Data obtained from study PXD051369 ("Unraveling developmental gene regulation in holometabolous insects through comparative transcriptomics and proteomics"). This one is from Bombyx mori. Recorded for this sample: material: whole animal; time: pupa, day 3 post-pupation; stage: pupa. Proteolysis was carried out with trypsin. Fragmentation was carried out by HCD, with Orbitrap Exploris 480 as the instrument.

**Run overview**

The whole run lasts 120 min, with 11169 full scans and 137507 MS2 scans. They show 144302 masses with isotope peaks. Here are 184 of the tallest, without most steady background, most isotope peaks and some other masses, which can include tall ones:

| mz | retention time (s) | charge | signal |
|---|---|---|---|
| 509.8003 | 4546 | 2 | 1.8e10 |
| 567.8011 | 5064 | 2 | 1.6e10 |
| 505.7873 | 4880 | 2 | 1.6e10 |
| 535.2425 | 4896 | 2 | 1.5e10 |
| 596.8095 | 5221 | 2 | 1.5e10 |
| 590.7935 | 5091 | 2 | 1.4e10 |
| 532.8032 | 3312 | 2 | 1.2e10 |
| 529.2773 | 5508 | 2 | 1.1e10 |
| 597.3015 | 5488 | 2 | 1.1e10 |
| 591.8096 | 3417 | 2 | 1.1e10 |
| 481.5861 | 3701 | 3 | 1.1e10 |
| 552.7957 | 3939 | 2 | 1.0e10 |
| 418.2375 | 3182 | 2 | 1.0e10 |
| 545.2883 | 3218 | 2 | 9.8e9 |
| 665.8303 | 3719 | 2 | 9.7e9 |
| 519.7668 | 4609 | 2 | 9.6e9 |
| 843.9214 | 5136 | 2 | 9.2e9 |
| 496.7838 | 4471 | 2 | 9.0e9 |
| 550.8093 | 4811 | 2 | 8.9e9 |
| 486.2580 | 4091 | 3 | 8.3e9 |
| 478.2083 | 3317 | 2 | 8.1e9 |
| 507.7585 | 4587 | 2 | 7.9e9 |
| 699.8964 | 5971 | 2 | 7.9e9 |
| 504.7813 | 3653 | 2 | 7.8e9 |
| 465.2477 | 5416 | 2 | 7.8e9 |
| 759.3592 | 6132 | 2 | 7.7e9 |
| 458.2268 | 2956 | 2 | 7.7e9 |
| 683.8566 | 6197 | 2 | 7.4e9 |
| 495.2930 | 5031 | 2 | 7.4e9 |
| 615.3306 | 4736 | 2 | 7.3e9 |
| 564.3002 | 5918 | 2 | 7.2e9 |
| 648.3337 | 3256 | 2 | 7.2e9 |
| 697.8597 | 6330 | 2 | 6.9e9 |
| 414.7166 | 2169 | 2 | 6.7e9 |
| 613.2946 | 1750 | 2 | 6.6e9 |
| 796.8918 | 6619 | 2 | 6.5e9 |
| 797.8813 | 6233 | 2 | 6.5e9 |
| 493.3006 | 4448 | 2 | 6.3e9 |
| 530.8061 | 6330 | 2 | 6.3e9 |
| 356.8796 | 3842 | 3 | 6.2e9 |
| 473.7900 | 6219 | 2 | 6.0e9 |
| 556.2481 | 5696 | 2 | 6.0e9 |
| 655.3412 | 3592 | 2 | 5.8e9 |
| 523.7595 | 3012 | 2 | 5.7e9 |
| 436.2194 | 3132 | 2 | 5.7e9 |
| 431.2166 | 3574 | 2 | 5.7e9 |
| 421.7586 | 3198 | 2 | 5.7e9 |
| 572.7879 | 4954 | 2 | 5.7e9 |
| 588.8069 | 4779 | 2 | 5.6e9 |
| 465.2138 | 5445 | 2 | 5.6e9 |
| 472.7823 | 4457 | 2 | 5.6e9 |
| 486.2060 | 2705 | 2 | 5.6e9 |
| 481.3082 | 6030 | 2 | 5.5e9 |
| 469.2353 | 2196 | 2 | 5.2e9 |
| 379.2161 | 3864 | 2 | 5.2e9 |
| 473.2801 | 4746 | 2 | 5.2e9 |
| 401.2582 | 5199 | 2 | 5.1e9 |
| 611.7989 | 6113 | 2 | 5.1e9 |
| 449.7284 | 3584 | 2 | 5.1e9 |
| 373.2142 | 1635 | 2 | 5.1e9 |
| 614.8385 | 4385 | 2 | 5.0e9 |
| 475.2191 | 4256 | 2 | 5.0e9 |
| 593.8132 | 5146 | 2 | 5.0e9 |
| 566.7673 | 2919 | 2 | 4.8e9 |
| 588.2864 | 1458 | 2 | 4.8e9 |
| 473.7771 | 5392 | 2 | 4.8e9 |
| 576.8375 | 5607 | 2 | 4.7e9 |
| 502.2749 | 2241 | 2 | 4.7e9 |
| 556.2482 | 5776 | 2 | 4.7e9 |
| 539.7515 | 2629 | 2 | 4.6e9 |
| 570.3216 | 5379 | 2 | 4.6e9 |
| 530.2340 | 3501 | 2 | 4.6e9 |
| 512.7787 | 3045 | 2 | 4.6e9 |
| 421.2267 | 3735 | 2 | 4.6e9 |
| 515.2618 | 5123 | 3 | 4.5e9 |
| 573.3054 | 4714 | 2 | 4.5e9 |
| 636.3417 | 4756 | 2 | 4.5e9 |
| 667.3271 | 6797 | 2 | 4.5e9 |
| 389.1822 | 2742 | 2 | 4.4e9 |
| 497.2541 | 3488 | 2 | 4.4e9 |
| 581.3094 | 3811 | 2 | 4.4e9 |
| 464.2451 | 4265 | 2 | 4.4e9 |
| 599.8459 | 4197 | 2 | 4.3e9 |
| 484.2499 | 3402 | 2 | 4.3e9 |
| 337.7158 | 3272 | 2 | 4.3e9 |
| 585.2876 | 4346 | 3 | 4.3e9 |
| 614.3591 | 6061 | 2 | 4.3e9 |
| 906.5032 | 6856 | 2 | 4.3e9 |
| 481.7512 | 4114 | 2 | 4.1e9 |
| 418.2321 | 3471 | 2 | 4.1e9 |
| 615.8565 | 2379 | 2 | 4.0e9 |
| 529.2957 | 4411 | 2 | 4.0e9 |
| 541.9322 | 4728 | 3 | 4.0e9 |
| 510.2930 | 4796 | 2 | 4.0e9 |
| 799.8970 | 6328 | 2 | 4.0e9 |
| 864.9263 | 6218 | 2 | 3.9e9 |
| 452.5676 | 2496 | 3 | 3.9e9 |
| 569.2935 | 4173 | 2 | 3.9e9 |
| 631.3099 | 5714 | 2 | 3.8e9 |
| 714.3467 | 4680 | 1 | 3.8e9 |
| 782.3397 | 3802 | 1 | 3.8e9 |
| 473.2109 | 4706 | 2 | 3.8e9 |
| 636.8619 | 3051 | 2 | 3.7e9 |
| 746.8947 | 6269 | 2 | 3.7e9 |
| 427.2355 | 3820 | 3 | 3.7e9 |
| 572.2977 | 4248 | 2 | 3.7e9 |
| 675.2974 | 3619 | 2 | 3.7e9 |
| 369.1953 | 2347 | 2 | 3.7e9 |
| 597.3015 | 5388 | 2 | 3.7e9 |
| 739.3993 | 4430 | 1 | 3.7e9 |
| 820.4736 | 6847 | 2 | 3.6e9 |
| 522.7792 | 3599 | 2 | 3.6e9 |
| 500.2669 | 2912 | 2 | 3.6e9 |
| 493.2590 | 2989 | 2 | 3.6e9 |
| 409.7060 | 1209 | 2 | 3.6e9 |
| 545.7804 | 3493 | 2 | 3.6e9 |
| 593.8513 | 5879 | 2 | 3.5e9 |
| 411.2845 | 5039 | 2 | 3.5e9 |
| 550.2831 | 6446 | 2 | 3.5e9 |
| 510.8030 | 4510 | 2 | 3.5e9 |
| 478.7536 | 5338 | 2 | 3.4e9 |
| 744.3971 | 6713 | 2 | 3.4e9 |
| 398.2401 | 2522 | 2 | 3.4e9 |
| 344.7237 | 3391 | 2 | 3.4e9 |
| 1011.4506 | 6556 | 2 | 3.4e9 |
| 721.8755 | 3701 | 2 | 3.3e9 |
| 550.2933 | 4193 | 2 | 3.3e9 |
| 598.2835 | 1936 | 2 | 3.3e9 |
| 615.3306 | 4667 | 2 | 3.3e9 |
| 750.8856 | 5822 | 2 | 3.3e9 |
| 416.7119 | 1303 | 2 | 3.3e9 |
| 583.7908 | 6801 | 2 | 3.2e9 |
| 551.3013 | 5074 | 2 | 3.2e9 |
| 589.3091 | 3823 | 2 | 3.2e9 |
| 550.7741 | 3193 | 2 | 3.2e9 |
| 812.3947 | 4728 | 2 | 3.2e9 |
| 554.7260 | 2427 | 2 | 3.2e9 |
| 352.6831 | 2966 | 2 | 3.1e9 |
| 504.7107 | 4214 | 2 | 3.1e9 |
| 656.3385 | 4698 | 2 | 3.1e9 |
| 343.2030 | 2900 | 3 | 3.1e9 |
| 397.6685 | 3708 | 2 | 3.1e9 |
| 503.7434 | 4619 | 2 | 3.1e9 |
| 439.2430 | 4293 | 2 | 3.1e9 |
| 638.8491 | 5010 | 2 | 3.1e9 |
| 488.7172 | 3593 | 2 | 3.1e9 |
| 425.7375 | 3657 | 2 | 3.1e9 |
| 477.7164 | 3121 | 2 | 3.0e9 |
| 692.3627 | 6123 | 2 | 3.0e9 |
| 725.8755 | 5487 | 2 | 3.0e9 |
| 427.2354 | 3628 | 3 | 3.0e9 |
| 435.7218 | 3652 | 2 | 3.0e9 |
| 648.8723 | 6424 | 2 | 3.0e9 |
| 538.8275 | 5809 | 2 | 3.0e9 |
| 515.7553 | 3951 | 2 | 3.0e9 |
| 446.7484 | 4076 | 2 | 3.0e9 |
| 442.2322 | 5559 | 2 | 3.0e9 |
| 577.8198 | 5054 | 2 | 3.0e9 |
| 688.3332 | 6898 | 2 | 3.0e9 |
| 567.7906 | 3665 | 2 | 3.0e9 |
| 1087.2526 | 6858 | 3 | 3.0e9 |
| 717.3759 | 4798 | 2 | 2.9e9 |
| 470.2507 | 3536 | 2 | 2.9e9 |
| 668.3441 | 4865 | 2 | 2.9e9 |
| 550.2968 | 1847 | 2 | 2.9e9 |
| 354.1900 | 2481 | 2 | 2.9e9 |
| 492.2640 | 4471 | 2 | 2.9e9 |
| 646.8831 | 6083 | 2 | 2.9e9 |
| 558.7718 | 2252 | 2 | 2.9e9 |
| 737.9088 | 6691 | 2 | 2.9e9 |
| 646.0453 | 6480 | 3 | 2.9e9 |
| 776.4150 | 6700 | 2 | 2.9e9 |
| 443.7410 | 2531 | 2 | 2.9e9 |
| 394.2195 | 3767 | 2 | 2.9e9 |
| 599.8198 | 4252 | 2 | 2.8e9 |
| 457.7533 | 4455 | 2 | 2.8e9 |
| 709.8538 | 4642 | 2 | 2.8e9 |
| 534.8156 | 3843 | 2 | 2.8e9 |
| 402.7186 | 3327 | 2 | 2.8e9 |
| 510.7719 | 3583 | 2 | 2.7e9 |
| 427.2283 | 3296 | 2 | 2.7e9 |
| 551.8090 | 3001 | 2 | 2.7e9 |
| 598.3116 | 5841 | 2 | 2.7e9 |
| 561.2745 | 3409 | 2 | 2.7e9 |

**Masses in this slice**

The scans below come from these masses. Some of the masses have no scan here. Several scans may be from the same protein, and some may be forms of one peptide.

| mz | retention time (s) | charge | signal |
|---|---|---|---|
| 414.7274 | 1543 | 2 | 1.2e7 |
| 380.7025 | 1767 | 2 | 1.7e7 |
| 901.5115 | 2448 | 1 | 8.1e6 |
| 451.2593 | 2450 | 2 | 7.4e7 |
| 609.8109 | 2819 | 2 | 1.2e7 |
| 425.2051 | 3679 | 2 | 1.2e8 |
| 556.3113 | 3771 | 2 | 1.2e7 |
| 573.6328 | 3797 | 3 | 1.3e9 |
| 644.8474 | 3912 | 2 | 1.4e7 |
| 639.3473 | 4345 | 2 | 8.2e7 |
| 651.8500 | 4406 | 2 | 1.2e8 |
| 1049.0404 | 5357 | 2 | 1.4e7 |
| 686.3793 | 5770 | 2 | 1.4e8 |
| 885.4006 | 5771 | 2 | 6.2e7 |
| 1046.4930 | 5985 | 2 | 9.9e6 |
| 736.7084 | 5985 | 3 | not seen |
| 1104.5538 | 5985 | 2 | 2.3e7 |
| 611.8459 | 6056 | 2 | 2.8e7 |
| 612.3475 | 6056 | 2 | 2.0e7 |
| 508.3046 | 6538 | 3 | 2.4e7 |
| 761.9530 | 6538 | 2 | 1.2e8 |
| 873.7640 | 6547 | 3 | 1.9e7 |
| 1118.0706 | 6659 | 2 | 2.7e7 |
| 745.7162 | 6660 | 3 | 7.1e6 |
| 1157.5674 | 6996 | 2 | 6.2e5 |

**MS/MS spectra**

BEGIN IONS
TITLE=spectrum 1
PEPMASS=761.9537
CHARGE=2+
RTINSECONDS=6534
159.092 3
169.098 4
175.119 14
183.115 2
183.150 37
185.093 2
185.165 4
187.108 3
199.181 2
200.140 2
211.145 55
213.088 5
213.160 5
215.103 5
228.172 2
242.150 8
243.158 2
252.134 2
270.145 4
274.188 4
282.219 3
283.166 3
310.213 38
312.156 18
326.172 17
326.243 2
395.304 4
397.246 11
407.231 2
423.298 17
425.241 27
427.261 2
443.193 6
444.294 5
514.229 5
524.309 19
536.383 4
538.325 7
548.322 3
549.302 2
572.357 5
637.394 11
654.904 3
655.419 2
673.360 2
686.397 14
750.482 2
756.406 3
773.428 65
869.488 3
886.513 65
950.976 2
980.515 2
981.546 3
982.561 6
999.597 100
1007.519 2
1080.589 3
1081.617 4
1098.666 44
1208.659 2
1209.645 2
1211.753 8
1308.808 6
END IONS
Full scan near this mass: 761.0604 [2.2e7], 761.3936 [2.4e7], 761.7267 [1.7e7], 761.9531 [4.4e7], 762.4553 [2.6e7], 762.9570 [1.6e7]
Likeliest peptide: VDPLVLISNQGLVR, probability 0.99
Protein: Carboxylesterase ae18 (101743505, H9IUE5)
What each peak is: y9 = 999.60; y7 = 773.43; y8 = 886.51; int PL = 211.15; y10 = 1098.67; int PLV = 310.21; int PL-CO = 183.15; b4 = 425.24; b5 = 524.31; b3 = 312.16; int PLVL = 423.30; int DPL = 326.17; y1 = 175.12; y6 = 686.40; b6 = 637.39; a4 = 397.25; y11 = 1211.75; y12 = 1308.81; int LV = 213.16; b2 = 215.10; int DP = 213.09; y4 = 444.29; y5 = 572.36; y2 = 274.19; int LV-CO = 185.17; int PLVLI = 536.38; a2 = 187.11; y12(2+) = 654.90; y7-NH3 = 756.41; y8-NH3 = 869.49; b7 = 750.48; int DP-CO = 185.09; b4-H2O = 407.23; int LVL = 326.24

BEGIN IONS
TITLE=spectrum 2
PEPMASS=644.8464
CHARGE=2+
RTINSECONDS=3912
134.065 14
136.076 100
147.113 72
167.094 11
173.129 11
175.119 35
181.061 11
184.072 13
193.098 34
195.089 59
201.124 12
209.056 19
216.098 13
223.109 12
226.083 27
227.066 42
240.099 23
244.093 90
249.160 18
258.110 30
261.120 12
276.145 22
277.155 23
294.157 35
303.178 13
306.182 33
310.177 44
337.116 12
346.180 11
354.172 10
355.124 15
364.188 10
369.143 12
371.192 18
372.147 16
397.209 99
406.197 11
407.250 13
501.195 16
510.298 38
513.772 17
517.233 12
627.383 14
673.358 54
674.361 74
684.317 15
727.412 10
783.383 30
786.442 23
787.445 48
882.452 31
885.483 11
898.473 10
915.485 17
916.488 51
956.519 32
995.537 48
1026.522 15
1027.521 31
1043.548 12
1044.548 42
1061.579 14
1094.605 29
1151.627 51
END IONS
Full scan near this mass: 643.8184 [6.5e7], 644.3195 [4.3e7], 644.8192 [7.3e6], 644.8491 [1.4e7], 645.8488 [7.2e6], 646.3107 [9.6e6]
Likeliest peptide: HGVLVVTMNYR, probability 0.99
Protein: Carboxylesterase ae18 (101743505, H9IUE5)
What each peak is: Imm-Y = 136.08; b2 = 195.09; y10 = 1151.63; y8 = 995.54; y1 = 175.12; b3 = 294.16; y7 = 882.45; y6 = 783.38; y9 = 1094.61; b3-H2O = 276.15; y5 = 684.32; a2 = 167.09
Looks chimeric with: DQQEIYISYK (2+), giving y1 = 147.11; b2 = 244.09; y2 = 310.18; y3 = 397.21; b4 = 501.20; y5 = 673.36; y6 = 786.44; y7 = 915.49; y8 = 1043.55

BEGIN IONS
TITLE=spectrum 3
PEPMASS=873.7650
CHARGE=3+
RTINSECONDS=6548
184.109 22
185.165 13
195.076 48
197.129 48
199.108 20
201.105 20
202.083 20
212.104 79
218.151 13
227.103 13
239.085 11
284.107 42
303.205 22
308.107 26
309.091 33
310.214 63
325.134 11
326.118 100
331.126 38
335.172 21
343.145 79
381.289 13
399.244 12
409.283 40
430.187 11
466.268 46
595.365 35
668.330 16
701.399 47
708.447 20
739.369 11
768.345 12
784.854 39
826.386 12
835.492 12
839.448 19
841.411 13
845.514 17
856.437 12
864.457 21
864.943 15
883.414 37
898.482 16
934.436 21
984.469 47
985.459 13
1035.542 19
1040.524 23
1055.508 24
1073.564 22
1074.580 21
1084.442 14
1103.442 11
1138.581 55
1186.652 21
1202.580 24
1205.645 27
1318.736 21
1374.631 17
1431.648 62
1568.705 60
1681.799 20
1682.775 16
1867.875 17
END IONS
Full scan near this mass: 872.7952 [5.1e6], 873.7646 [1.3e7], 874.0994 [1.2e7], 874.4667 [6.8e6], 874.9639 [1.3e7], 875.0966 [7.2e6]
Likeliest peptide: NPMPVLVWIHGGDFATGSASDYGVK via the M+1 peak, probability 0.99
Protein: Carboxylesterase ae18 (101743505, H9IUE5)
What each peak is: b3-NH3 = 326.12; b3 = 343.15; b2 = 212.10; int PVL = 310.21; y15 = 1431.65; y16 = 1568.71; y22(2+) = 1138.58; int PV = 197.13; b2-NH3 = 195.08; y10 = 984.47; y4 = 466.27; int PVLV = 409.28; y16(2+) = 784.85; y9 = 883.41; int PVLVW = 595.37; y11 = 1055.51; y12 = 1202.58; y20(2+) = 1040.52; y3 = 303.21; a2 = 184.11; y18(2+) = 934.44; int PVLVWI = 708.45; y17 = 1681.80; y14 = 1374.63; y18 = 1867.88; y6 = 668.33; y17(2+) = 841.41; int LVW = 399.24; y8 = 826.39; y7 = 739.37; b3-H2O = 325.13

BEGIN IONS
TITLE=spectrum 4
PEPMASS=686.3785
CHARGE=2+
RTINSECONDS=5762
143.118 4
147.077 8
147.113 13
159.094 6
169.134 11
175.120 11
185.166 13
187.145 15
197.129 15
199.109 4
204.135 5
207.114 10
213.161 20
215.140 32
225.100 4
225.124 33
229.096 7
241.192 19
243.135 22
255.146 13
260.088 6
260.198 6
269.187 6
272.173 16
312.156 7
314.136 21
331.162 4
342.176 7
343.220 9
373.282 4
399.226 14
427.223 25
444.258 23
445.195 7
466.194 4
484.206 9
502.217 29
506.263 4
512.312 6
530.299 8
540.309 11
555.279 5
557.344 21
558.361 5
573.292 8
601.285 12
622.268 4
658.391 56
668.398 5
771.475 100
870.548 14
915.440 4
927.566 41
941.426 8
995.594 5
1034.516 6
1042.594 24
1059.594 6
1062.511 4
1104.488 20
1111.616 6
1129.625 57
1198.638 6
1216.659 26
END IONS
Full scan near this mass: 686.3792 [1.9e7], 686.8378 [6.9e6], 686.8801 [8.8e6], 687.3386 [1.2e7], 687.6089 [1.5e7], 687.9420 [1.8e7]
Likeliest peptide: no peptide assigned

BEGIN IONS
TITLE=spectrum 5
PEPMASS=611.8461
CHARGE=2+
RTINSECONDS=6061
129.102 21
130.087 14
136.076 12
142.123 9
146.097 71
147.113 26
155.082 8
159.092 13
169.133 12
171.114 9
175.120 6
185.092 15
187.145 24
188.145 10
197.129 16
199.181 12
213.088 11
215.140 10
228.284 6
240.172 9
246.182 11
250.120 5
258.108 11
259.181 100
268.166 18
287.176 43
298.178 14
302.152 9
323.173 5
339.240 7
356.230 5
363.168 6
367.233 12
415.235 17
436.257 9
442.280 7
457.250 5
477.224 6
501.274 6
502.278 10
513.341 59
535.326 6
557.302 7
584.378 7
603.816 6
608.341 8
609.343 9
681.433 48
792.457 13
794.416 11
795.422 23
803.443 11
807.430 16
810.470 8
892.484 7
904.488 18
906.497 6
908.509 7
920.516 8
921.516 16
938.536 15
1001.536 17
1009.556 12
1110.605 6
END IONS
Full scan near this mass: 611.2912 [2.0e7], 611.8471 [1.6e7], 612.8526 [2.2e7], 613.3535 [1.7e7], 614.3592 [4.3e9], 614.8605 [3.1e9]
Likeliest peptide: ITTLWTNFVK, probability 0.99
Protein: Carboxylesterase ae18 (101743505, H9IUE5)
What each peak is: y1 = 147.11; a2 = 187.15; y1-H2O = 129.10; b2-H2O = 197.13; b3-H2O = 298.18; y1-NH3 = 130.09; Imm-W = 159.09; y2 = 246.18; y6 = 794.42; b2 = 215.14; y5 = 608.34

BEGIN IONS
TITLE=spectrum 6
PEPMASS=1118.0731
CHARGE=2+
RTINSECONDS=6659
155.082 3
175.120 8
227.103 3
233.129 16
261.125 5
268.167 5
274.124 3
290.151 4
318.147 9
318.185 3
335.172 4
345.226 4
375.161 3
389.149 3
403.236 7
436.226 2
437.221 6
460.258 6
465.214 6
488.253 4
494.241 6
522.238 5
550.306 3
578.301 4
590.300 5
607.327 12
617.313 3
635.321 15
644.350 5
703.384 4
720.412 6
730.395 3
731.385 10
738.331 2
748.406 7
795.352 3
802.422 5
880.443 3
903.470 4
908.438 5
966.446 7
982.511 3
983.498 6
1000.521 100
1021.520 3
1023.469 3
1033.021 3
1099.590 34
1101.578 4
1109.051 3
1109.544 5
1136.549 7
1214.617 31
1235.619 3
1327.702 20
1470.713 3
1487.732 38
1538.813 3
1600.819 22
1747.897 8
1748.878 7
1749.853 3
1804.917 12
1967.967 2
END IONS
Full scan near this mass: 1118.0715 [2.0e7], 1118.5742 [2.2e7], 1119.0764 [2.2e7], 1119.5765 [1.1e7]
Likeliest peptide: LGPYGFLC(cam)LDVPTASGNQGLR, probability 0.90
Protein: Carboxylesterase ae18 (101743505, H9IUE5)
What each peak is: y10 = 1000.52; y14 = 1487.73; y11 = 1099.59; y12 = 1214.62; y15 = 1600.82; y13 = 1327.70; int PY-CO = 233.13; b6 = 635.32; a6 = 607.33; y17 = 1804.92; y7 = 731.39; int GPY = 318.15; y1 = 175.12; y16 = 1747.90; b10 = 1136.55; b7 = 748.41; a7 = 720.41; int PYGF = 465.21; y10-NH3 = 983.50; a5 = 460.26; y8 = 802.42; int PY = 261.13; b8 = 908.44; y6 = 644.35; b3 = 268.17; y9 = 903.47; int PYGFL = 578.30; b5 = 488.25; y3 = 345.23; b6-H2O = 617.31; int GP = 155.08; y19(2+) = 1033.02; y10-H2O = 982.51; b7-H2O = 730.40; b9 = 1021.52; y14-NH3 = 1470.71; b11 = 1235.62; a8 = 880.44; int GFL = 318.19; int C(cam)LD = 389.15; int LC(cam) = 274.12; int PYGFLC(cam) = 738.33; y18 = 1967.97

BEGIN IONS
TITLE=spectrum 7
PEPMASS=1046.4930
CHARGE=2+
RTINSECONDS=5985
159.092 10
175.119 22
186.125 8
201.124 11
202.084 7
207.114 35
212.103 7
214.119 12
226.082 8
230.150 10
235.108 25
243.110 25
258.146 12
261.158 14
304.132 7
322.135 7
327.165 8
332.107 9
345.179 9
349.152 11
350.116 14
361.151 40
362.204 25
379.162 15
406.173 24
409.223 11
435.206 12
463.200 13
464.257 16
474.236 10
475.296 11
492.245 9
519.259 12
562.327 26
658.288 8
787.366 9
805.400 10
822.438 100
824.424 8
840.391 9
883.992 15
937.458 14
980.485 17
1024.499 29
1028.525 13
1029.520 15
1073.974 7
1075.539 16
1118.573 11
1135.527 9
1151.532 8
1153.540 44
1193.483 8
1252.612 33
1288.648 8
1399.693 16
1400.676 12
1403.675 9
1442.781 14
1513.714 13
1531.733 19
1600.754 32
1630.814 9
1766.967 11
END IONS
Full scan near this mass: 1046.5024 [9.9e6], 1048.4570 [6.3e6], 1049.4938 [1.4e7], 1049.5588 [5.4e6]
Likeliest peptide: SFSGISNFVESDPYSLTNK, probability 0.90
Protein: Carboxylesterase ae18 (101743505, H9IUE5)
What each peak is: y7 = 822.44; y10 = 1153.54; b4-H2O = 361.15; a2 = 207.11; y11 = 1252.61; y14 = 1600.75; y9 = 1024.50; y5 = 562.33; y3 = 362.20; b2 = 235.11; y12 = 1399.69; b4 = 379.16; y8 = 937.46; y2 = 261.16; y13 = 1513.71; int SGI = 258.15; int SNF = 349.15; int IS = 201.12; y4 = 475.30; b5-H2O = 474.24; y7-NH3 = 805.40; b5 = 492.25; int ESD = 332.11; b8 = 840.39; y10-H2O = 1135.53; y3-NH3 = 345.18; b3 = 322.14; int SN = 202.08; b3-H2O = 304.13

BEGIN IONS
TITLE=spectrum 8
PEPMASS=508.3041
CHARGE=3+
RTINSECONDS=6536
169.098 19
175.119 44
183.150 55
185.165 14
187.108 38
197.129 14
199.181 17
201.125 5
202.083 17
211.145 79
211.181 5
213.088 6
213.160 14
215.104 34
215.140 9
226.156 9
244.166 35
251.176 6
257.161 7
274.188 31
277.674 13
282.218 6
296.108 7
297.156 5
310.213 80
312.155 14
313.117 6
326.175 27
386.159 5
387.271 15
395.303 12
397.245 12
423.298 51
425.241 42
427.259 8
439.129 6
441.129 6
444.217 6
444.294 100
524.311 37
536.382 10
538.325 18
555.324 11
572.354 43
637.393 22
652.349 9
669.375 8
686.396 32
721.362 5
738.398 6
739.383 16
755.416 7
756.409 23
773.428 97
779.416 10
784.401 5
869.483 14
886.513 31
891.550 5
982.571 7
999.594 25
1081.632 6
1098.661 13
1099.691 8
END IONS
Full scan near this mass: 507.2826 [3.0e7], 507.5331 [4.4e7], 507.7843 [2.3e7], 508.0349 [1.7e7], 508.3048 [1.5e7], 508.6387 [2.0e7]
Same neutral mass as scan 1, at another charge and at about the same time. Shared peaks include that scan's y2, y4, y5, y6, y7, y8, y9 and y10.
Likeliest peptide: VDPLVLISNQGLVR, probability 0.99
Protein: Carboxylesterase ae18 (101743505, H9IUE5)
What each peak is: y4 = 444.29; y7 = 773.43; int PLV = 310.21; int PL = 211.15; int PL-CO = 183.15; int PLVL = 423.30; y1 = 175.12; y5 = 572.35; b4 = 425.24; a2 = 187.11; b5 = 524.31; b2 = 215.10; y6 = 686.40; y8 = 886.51; y2 = 274.19; y9 = 999.59; y7-NH3 = 756.41; b6 = 637.39; int SN = 202.08; y3 = 387.27; int LV = 213.16; int LV-CO = 185.17; y8-NH3 = 869.48; b3 = 312.16; y10 = 1098.66; a4 = 397.25; y5-NH3 = 555.32; int PLVLI = 536.38; y6-NH3 = 669.38; y7-H2O = 755.42; y9-NH3 = 982.57; y2-NH3 = 257.16; y10-NH3 = 1081.63; int DP = 213.09; int IS = 201.13

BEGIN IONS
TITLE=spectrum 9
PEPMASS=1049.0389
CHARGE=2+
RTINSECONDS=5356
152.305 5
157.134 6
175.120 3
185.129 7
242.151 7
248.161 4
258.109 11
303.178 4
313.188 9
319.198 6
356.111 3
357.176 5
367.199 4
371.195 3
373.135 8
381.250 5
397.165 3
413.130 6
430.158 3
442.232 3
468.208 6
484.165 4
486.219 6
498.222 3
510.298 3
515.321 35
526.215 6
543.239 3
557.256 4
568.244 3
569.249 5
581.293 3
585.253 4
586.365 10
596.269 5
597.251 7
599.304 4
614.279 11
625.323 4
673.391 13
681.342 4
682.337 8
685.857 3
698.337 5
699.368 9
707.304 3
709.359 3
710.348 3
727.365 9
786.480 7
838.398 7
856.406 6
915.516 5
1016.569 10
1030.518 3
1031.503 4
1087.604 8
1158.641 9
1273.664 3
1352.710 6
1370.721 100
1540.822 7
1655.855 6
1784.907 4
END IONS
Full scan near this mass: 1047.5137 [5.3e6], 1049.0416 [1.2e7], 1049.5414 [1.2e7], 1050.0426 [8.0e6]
Likeliest peptide: ALQEDGLPDAATELSAPVATK, probability 0.99
Protein: PDZ domain-containing protein (A0A8R2G881)
What each peak is: y14 = 1370.72; y5 = 515.32; y7 = 673.39; int QE = 258.11; b6 = 614.28; y10 = 1016.57; a7 = 699.37; y12 = 1158.64; b3 = 313.19; b7 = 727.37; y11 = 1087.60; int QED = 373.14; y16 = 1540.82; int LQ = 242.15; y8 = 786.48; b2 = 185.13; b6-NH3 = 597.25; a2 = 157.13; y3 = 319.20; y17 = 1655.86; y14-H2O = 1352.71; int LQED = 486.22; y9 = 915.52; b6-H2O = 596.27; b5 = 557.26; y2 = 248.16; int PDAATE = 585.25; y18 = 1784.91; int LQE = 371.20; y13 = 1273.66; b7-H2O = 709.36; b4 = 442.23; int QEDG = 430.16; y14(2+) = 685.86

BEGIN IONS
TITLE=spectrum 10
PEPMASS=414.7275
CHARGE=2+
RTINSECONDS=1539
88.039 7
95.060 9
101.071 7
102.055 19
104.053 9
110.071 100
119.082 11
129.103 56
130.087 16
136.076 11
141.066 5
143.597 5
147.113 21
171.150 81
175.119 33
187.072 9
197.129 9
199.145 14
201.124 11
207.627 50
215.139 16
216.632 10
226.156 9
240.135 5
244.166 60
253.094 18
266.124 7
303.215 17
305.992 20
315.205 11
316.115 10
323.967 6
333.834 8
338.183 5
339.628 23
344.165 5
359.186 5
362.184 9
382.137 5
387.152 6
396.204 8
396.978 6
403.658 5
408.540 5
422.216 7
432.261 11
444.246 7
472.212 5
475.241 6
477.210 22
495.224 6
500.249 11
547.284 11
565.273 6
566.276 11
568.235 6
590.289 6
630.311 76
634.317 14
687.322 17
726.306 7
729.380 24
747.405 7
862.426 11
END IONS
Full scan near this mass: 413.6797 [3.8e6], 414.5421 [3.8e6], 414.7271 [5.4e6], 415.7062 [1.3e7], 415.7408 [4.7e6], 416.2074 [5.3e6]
Likeliest peptide: VVGEEAPK, probability 0.99
Protein: PDZ domain-containing protein (A0A8R2G881)
What each peak is: a2 = 171.15; y6 = 630.31; y2 = 244.17; y1-H2O = 129.10; y7 = 729.38; y1 = 147.11; Imm-E = 102.06; y1-NH3 = 130.09; b2 = 199.15; y3 = 315.21; int GEE = 316.12; y2-H2O = 226.16; y4 = 444.25; int GEEA = 387.15
Looks chimeric with: ELHDLSDEKR (3+), giving y1 = 175.12; y2 = 303.22; y3 = 432.26; b4 = 495.22; y4 = 547.28; y5 = 634.32; y6 = 747.41; y7 = 862.43

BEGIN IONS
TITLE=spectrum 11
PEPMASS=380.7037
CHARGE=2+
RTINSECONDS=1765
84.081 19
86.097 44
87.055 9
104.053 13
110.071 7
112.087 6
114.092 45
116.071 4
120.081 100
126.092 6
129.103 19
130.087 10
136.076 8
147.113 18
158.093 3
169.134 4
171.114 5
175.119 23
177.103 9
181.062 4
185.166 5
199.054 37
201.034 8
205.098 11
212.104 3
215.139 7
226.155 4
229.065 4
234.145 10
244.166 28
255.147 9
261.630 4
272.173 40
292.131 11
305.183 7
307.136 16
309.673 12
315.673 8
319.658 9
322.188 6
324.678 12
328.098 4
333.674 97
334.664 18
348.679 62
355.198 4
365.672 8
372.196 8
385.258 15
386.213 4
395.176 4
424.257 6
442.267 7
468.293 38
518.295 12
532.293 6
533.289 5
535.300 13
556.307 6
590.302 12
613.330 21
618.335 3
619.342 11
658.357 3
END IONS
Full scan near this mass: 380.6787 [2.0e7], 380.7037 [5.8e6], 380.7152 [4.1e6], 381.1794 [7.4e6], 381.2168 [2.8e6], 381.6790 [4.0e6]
Likeliest peptide: FGNPTPK, probability 0.98
Protein: Carboxylesterase ae18 (101743505, H9IUE5)
What each peak is: Imm-F = 120.08; y2 = 244.17; y6 = 613.33; y1-H2O = 129.10; Imm-K-NH3 = 84.08; y1 = 147.11; b2 = 205.10; y1-NH3 = 130.09; a2 = 177.10; Imm-N = 87.06; p-NH3(2+) = 372.20; y4 = 442.27; y5 = 556.31; y4-H2O = 424.26; y2-H2O = 226.16

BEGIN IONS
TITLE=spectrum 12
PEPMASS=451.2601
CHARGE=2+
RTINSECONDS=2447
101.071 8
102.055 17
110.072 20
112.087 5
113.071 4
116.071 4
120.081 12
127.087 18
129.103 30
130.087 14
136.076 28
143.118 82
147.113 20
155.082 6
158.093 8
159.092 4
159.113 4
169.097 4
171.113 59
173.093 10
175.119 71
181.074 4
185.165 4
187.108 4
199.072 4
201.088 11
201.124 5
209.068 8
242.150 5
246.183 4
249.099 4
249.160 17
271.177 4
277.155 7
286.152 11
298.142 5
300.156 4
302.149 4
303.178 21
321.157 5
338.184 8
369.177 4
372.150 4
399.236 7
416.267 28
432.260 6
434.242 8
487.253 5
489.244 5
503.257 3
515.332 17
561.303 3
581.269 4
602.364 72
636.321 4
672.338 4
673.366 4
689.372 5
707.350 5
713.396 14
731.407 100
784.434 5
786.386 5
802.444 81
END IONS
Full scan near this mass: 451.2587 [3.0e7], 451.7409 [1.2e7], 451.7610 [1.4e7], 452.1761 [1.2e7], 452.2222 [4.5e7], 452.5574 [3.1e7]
Likeliest peptide: VAESVLQR, probability 0.99
Protein: PDZ domain-containing protein (A0A8R2G881)
What each peak is: y6 = 731.41; a2 = 143.12; y7 = 802.44; y5 = 602.36; y1 = 175.12; b2 = 171.11; y3 = 416.27; y2 = 303.18; y4 = 515.33; Imm-E = 102.06; y6-H2O = 713.40; y2-NH3 = 286.15; int AE = 201.09; int AE-CO = 173.09; Imm-Q = 101.07; y1-NH3 = 158.09; y3-NH3 = 399.24; y7-H2O = 784.43; Imm-R-NH3 = 112.09; int LQ = 242.15; b4-H2O = 369.18; b3 = 300.16; int SV-CO = 159.11; int SV = 187.11; int SV-H2O = 169.10

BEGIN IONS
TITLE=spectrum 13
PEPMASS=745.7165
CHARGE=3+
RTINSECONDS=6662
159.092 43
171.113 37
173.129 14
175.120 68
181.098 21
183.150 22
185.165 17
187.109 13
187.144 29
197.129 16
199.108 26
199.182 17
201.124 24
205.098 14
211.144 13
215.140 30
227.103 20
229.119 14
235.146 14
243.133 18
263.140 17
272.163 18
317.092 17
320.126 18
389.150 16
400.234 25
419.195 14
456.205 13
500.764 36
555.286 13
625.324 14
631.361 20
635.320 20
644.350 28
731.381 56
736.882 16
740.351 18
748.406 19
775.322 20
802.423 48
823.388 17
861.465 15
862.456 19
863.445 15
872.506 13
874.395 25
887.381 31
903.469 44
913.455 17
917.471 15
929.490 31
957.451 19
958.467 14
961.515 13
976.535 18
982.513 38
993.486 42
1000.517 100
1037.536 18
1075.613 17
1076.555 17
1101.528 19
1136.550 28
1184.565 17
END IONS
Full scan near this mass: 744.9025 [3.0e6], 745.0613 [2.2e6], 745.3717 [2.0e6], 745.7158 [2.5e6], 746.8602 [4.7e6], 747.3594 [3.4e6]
Same neutral mass as scan 6, in a different charge state and at about the same time. The peaks in common include scan 6's b7, b10, y1, y6, y7, y8, y9 and y10.
Likeliest peptide: LGPYGFLC(cam)LDVPTASGNQGLR, probability 0.99
Protein: Carboxylesterase ae18 (101743505, H9IUE5)
What each peak is: y10 = 1000.52; y1 = 175.12; y7 = 731.38; y8 = 802.42; y9 = 903.47; y10-H2O = 982.51; b2 = 171.11; y10(2+) = 500.76; b10 = 1136.55; y6 = 644.35; b6 = 635.32; b7 = 748.41; int C(cam)LD = 389.15

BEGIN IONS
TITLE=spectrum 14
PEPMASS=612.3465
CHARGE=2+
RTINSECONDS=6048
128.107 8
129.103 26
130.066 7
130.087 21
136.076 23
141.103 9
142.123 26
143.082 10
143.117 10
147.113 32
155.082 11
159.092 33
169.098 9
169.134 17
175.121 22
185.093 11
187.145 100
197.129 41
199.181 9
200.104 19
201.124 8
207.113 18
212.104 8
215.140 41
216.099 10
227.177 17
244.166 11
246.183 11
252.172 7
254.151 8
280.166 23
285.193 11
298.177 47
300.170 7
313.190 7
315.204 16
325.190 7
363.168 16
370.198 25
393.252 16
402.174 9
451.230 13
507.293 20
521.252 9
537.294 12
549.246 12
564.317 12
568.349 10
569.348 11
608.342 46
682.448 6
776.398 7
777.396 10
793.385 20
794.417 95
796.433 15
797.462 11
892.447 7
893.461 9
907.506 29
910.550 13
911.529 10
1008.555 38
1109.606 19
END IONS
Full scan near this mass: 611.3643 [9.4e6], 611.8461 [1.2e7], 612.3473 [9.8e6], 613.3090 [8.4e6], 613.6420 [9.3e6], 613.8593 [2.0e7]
Likeliest peptide: ITTLWTNFVK via the M+1 peak, probability 0.99
Protein: Carboxylesterase ae18 (101743505, H9IUE5)
What each peak is: a2 = 187.15; y6 = 794.42; b3-H2O = 298.18; y5 = 608.34; b2 = 215.14; b2-H2O = 197.13; y8 = 1008.56; Imm-W = 159.09; y1 = 147.11; y7 = 907.51; y1-H2O = 129.10; y1-NH3 = 130.09; y4 = 507.29; y9 = 1109.61; int TNF = 363.17; y3 = 393.25; int WTNF = 549.25; y2 = 246.18; y6-NH3 = 777.40; int TN = 216.10; int LW = 300.17

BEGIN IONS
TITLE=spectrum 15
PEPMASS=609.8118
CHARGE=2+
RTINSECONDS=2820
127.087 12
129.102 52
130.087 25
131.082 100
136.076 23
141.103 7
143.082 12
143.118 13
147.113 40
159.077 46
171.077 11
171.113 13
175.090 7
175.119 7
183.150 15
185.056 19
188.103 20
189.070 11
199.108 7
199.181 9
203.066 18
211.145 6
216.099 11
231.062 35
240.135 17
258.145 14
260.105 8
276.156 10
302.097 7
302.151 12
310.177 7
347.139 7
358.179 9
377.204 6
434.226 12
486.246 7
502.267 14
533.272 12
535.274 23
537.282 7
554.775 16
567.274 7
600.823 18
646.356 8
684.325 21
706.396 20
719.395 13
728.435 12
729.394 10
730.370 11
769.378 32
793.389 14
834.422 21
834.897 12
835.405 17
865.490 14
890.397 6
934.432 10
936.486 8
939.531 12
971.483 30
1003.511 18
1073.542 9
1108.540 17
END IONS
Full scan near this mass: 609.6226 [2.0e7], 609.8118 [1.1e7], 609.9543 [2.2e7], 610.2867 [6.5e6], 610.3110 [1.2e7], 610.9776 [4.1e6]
Likeliest peptide: NTPIM(ox)IGNTNK, probability 0.85; or another sequence or form, probability 0.15
Protein: Carboxylesterase ae18 (101743505, H9IUE5)
What each peak is: y1-H2O = 129.10; y1 = 147.11; y1-NH3 = 130.09; a2 = 188.10; y7 = 793.39; y9(2+) = 502.27; y9-CH4SO = 939.53; y5 = 533.27; b2 = 216.10; y7-CH4SO = 729.39; y6 = 646.36
Looks chimeric with: SAMGIMQHHDAITGTEK (3+), giving b2 = 159.08; y2 = 276.16; b4 = 347.14; y3 = 377.20; y4 = 434.23; y5 = 535.27; y7 = 719.40; y8 = 834.42; y9 = 971.48; y10 = 1108.54

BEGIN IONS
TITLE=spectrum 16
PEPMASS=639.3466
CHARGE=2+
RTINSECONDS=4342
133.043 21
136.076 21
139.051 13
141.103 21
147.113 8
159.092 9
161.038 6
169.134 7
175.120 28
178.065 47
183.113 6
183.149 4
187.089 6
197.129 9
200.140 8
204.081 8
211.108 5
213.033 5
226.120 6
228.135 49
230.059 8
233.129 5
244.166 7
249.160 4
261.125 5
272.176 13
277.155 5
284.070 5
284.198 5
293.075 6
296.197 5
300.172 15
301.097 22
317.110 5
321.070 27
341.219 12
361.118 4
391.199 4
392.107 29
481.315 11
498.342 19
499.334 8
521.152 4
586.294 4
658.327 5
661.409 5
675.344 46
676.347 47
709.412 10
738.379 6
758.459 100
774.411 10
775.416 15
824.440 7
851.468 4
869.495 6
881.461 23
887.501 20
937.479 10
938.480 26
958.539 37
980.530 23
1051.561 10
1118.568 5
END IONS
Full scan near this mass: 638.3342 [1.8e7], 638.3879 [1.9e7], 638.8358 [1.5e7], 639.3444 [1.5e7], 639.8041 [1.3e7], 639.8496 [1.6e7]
Likeliest peptide: LNIYVPSAASSR, probability 0.90
Protein: Carboxylesterase ae18 (101743505, H9IUE5)
What each peak is: b2 = 228.14; y7 = 675.34; y1 = 175.12; Imm-Y = 136.08; b3 = 341.22; y9 = 937.48; y8 = 774.41; a2 = 200.14; b2-NH3 = 211.11; int NIY = 391.20
Looks chimeric with: C(cam)C(cam)AEPYPLLR (2+), giving b2 = 321.07; b3 = 392.11; y4 = 498.34; b4 = 521.15; y5 = 661.41; y6 = 758.46; y7 = 887.50; y8 = 958.54; y9 = 1118.57

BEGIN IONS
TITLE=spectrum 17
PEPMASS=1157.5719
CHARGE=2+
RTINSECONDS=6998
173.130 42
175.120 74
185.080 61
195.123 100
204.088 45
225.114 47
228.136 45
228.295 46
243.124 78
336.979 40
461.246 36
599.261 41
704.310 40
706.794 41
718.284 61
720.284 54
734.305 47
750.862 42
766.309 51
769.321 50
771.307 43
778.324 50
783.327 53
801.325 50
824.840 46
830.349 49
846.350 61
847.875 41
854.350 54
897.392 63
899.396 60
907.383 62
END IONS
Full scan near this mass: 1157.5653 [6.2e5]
Likeliest peptide: unidentified

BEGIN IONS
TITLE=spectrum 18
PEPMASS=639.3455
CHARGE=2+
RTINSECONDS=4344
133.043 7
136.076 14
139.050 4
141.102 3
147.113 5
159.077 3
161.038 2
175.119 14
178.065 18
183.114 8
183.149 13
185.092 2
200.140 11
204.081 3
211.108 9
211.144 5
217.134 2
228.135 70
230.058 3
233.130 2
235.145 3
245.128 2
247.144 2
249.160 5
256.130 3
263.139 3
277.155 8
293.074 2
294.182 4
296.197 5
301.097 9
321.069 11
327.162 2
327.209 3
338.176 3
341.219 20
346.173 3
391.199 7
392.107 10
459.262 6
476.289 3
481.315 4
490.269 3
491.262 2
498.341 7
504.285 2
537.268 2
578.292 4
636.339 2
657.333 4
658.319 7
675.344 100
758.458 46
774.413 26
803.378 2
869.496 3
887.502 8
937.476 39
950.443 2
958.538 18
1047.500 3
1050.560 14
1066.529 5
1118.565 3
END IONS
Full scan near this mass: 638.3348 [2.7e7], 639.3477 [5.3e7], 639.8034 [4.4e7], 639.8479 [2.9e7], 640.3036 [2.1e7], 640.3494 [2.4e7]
Same precursor as scan 16 and at about the same time. Recurring here: that scan's b2, b3, y1, y7, y8 and y9.
Likeliest peptide: LNIYVPSAASSR, probability 0.99
Protein: Carboxylesterase ae18 (101743505, H9IUE5)
What each peak is: y7 = 675.34; b2 = 228.14; y9 = 937.48; y8 = 774.41; b3 = 341.22; y1 = 175.12; Imm-Y = 136.08; y10 = 1050.56; a2 = 200.14; b2-NH3 = 211.11; int IY = 277.16; int NIY = 391.20; y7-NH3 = 658.32; int IY-CO = 249.16; y7-H2O = 657.33; y6 = 578.29; y7(2+) = 338.18; int YV = 263.14; int NIYV = 490.27; a4 = 476.29; int YV-CO = 235.15; int SA = 159.08; int PSA = 256.13; b4 = 504.29; y2-NH3 = 245.13; y5 = 491.26; int PS = 185.09
Looks chimeric with: C(cam)C(cam)AEPYPLLR (2+), giving b2 = 321.07; b3 = 392.11; y4 = 498.34; y6 = 758.46; y7 = 887.50; y8 = 958.54; y9 = 1118.57

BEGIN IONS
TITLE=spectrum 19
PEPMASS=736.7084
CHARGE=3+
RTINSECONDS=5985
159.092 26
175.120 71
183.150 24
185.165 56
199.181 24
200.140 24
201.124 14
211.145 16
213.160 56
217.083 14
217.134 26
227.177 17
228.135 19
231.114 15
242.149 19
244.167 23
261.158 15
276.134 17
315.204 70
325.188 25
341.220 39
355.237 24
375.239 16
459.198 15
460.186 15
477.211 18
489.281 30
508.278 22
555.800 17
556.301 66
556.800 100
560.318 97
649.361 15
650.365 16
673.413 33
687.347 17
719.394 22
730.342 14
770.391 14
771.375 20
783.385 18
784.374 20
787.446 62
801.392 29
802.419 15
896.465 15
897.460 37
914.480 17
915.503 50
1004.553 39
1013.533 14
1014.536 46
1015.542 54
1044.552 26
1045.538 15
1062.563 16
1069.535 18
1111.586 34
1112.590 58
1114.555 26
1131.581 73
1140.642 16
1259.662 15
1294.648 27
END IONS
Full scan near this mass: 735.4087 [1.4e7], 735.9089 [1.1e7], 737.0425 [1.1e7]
Likeliest peptide: QFNSPINLYSEQNIANSIR, probability 0.99
Protein: PDZ domain-containing protein (A0A8R2G881)
What each peak is: y5 = 560.32; y10 = 1131.58; y1 = 175.12; y7 = 787.45; y8 = 915.50; int INL = 341.22; b8-NH3 = 897.46; y4 = 489.28; b7 = 801.39; y11 = 1294.65; y9 = 1044.55; y10-NH3 = 1114.56; int PIN = 325.19; b7-NH3 = 784.37; b7-H2O = 783.39; b4 = 477.21; b6 = 687.35; b8 = 914.48; b2 = 276.13; y3 = 375.24; b8-H2O = 896.47; b4-H2O = 459.20; b4-NH3 = 460.19

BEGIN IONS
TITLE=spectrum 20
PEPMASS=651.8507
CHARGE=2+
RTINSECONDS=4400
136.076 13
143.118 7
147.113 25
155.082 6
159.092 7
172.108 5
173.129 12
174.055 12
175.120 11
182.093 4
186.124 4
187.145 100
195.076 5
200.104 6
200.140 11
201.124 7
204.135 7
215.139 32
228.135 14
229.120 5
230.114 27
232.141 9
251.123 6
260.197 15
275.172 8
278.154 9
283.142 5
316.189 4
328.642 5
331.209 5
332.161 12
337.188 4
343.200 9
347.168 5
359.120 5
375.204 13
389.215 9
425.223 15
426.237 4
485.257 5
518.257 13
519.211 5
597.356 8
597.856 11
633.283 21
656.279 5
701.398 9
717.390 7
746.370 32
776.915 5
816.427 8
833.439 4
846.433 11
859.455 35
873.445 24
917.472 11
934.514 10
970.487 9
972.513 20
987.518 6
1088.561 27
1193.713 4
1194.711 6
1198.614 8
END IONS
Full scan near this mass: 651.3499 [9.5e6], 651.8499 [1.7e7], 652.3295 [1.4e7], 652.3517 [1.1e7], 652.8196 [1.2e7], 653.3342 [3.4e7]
Likeliest peptide: TITQLLDENAGK, probability 0.99
Protein: Carboxylesterase ae18 (101743505, H9IUE5)
What each peak is: a2 = 187.15; y8 = 859.46; y7 = 746.37; b2 = 215.14; y10 = 1088.56; int TQ = 230.11; y1 = 147.11; y6 = 633.28; y5 = 518.26; y9-NH3 = 970.49; int ITQ = 343.20; y4 = 389.22; y3 = 275.17; y2 = 204.14; int LD-CO = 201.12; y9 = 987.52; int LD = 229.12; int DEN = 359.12; y9-H2O(2+) = 485.26; y2-H2O = 186.12; b3 = 316.19; b4-H2O = 426.24

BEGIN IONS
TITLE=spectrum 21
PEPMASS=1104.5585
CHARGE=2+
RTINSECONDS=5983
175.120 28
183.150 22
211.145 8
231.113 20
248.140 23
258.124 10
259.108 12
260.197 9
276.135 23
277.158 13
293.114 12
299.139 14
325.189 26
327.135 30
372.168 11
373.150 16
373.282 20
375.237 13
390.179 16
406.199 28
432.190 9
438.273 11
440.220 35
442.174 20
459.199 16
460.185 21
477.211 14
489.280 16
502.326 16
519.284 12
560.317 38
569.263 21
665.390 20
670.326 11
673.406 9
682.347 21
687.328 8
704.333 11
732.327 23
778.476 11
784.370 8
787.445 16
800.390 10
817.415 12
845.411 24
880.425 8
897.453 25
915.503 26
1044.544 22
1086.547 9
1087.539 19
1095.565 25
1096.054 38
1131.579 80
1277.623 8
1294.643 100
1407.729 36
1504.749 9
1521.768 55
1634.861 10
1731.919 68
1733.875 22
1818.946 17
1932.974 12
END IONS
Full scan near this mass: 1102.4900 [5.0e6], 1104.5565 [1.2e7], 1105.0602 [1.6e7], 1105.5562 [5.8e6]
Same neutral mass as scan 19, at another charge and at about the same time. The peaks in common include that scan's y3, y4, y5, y7, y8, y9, y10 and y11.
Likeliest peptide: QFNSPINLYSEQNIANSIR, probability 0.99
Protein: PDZ domain-containing protein (A0A8R2G881)
What each peak is: y11 = 1294.64; y10 = 1131.58; y15 = 1731.92; y13 = 1521.77; y5 = 560.32; p-NH3(2+) = 1096.05; y12 = 1407.73; y1 = 175.12; y8 = 915.50; int PIN = 325.19; b8-NH3 = 897.45; a2 = 248.14; b2 = 276.14; int PI-CO = 183.15; y9 = 1044.54; b4-NH3 = 460.19; y16 = 1818.95; y7 = 787.45; b3 = 390.18; y4 = 489.28; b4-H2O = 459.20; b3-NH3 = 373.15; b4 = 477.21; y3 = 375.24; int LY = 277.16; b2-NH3 = 259.11; y17 = 1932.97; b6-NH3 = 670.33; b3-H2O = 372.17; int PINL = 438.27; b2-H2O = 258.12; y14 = 1634.86; y13-NH3 = 1504.75; y6 = 673.41; y11-NH3 = 1277.62; int PI = 211.15; b7-NH3 = 784.37

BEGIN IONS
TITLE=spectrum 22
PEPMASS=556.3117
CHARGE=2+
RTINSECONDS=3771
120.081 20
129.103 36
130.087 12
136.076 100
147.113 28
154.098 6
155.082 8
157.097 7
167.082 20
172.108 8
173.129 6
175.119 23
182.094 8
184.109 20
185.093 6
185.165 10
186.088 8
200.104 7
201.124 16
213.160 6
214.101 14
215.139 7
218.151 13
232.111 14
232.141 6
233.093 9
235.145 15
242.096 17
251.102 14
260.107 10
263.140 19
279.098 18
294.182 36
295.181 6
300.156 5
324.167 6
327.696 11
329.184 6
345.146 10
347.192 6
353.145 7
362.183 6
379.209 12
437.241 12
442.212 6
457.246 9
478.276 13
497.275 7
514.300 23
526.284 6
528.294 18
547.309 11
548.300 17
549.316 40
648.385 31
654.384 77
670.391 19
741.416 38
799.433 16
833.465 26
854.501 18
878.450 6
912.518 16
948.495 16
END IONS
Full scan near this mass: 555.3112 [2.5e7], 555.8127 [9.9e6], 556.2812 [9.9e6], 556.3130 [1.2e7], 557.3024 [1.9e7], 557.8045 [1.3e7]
Likeliest peptide: QALEGVPLER, probability 0.90
Protein: RNA helicase (A0A8R2AMR2)
What each peak is: y1 = 175.12; y4 = 514.30; y6 = 670.39; y7 = 799.43; y8 = 912.52; p-H2O(2+) = 547.31; a2 = 172.11; b2-H2O = 182.09; y4-NH3 = 497.28; b2 = 200.10
Looks chimeric with: YDGQVAVFGR (2+), giving y2 = 232.14; b2 = 279.10; y3 = 379.21; y4 = 478.28; y5 = 549.32; y6 = 648.39; y8 = 833.47; y9 = 948.50

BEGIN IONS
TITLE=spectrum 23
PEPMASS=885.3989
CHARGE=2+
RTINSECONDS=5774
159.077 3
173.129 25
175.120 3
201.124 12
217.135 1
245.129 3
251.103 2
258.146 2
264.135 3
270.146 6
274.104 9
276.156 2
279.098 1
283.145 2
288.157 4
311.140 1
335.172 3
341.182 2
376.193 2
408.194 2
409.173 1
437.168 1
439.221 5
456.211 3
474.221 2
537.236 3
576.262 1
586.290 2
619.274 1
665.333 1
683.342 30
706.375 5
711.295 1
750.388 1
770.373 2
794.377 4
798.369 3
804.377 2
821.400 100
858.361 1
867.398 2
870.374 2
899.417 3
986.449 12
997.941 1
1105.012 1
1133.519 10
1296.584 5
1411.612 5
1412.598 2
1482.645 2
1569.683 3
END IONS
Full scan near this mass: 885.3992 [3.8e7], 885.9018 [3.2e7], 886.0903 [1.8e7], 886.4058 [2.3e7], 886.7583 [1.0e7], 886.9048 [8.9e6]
Likeliest peptide: SLSADYFSTDPFYEK, probability 0.99
Protein: Carboxylesterase ae18 (101743505, H9IUE5)
What each peak is: y5 = 683.34; a2 = 173.13; b2 = 201.12; y8 = 986.45; y9 = 1133.52; int SAD = 274.10; b3-H2O = 270.15; y3 = 439.22; y10 = 1296.58; y11 = 1411.61; b3 = 288.16; y7 = 899.42; int SA = 159.08; y13 = 1569.68; int PFYE = 537.24; y6 = 798.37; int PF = 245.13; b5-H2O = 456.21; b4-H2O = 341.18; y2 = 276.16; int DY-CO = 251.10; int PFY = 408.19; y2-H2O = 258.15; b5 = 474.22; y12 = 1482.65; y4 = 586.29; int YF-CO = 283.15; y5-H2O = 665.33; int SADY = 437.17; b6-H2O = 619.27; int PF-CO = 217.14; int DY = 279.10; int YF = 311.14

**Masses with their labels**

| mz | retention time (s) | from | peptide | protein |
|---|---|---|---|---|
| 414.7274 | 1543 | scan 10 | VVGEEAPK | PDZ domain-containing protein (A0A8R2G881) |
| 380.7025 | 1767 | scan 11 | FGNPTPK | Carboxylesterase ae18 (H9IUE5) |
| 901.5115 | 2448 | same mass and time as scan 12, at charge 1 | VAESVLQR | PDZ domain-containing protein (A0A8R2G881) |
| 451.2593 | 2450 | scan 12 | VAESVLQR | PDZ domain-containing protein (A0A8R2G881) |
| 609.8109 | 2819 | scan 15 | NTPIM(ox)IGNTNK | Carboxylesterase ae18 (H9IUE5) |
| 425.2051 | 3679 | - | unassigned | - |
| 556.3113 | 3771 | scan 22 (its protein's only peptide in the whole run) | QALEGVPLER | RNA helicase (A0A8R2AMR2) (rests on one peptide) |
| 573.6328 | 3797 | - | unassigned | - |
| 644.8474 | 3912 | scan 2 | HGVLVVTMNYR | Carboxylesterase ae18 (H9IUE5) |
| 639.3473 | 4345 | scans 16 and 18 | LNIYVPSAASSR | Carboxylesterase ae18 (H9IUE5) |
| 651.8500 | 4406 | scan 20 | TITQLLDENAGK | Carboxylesterase ae18 (H9IUE5) |
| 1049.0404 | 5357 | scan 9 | ALQEDGLPDAATELSAPVATK | PDZ domain-containing protein (A0A8R2G881) |
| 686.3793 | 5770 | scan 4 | unassigned | - |
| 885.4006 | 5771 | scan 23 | SLSADYFSTDPFYEK | Carboxylesterase ae18 (H9IUE5) |
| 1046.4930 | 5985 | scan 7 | SFSGISNFVESDPYSLTNK | Carboxylesterase ae18 (H9IUE5) |
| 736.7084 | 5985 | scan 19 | QFNSPINLYSEQNIANSIR | PDZ domain-containing protein (A0A8R2G881) |
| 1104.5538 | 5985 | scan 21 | QFNSPINLYSEQNIANSIR | PDZ domain-containing protein (A0A8R2G881) |
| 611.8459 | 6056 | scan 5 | ITTLWTNFVK | Carboxylesterase ae18 (H9IUE5) |
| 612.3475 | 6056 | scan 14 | ITTLWTNFVK via the M+1 peak | Carboxylesterase ae18 (H9IUE5) |
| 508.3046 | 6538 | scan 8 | VDPLVLISNQGLVR | Carboxylesterase ae18 (H9IUE5) |
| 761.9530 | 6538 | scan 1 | VDPLVLISNQGLVR | Carboxylesterase ae18 (H9IUE5) |
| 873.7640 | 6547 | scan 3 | NPMPVLVWIHGGDFATGSASDYGVK via the M+1 peak | Carboxylesterase ae18 (H9IUE5) |
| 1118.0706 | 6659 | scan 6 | LGPYGFLC(cam)LDVPTASGNQGLR | Carboxylesterase ae18 (H9IUE5) |
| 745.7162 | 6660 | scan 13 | LGPYGFLC(cam)LDVPTASGNQGLR | Carboxylesterase ae18 (H9IUE5) |
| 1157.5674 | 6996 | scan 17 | unassigned | - |

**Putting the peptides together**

- Scans 1, 2, 3, 5, 6, 7, 8, 11, 13, 14, 15, 16, 18, 20 and 23: 11 peptides of Carboxylesterase ae18 (101743505, H9IUE5). These scans cover residues 22-35, 100-136, 141-172, 290-308, 313-323, 327-341, 394-405 and 450-466 of its 531 residues.
- Scans 9, 10, 12, 19 and 21: 4 peptides of PDZ domain-containing protein (A0A8R2G881). These scans cover residues 256-271, 276-294 and 318-338 of its 397 residues.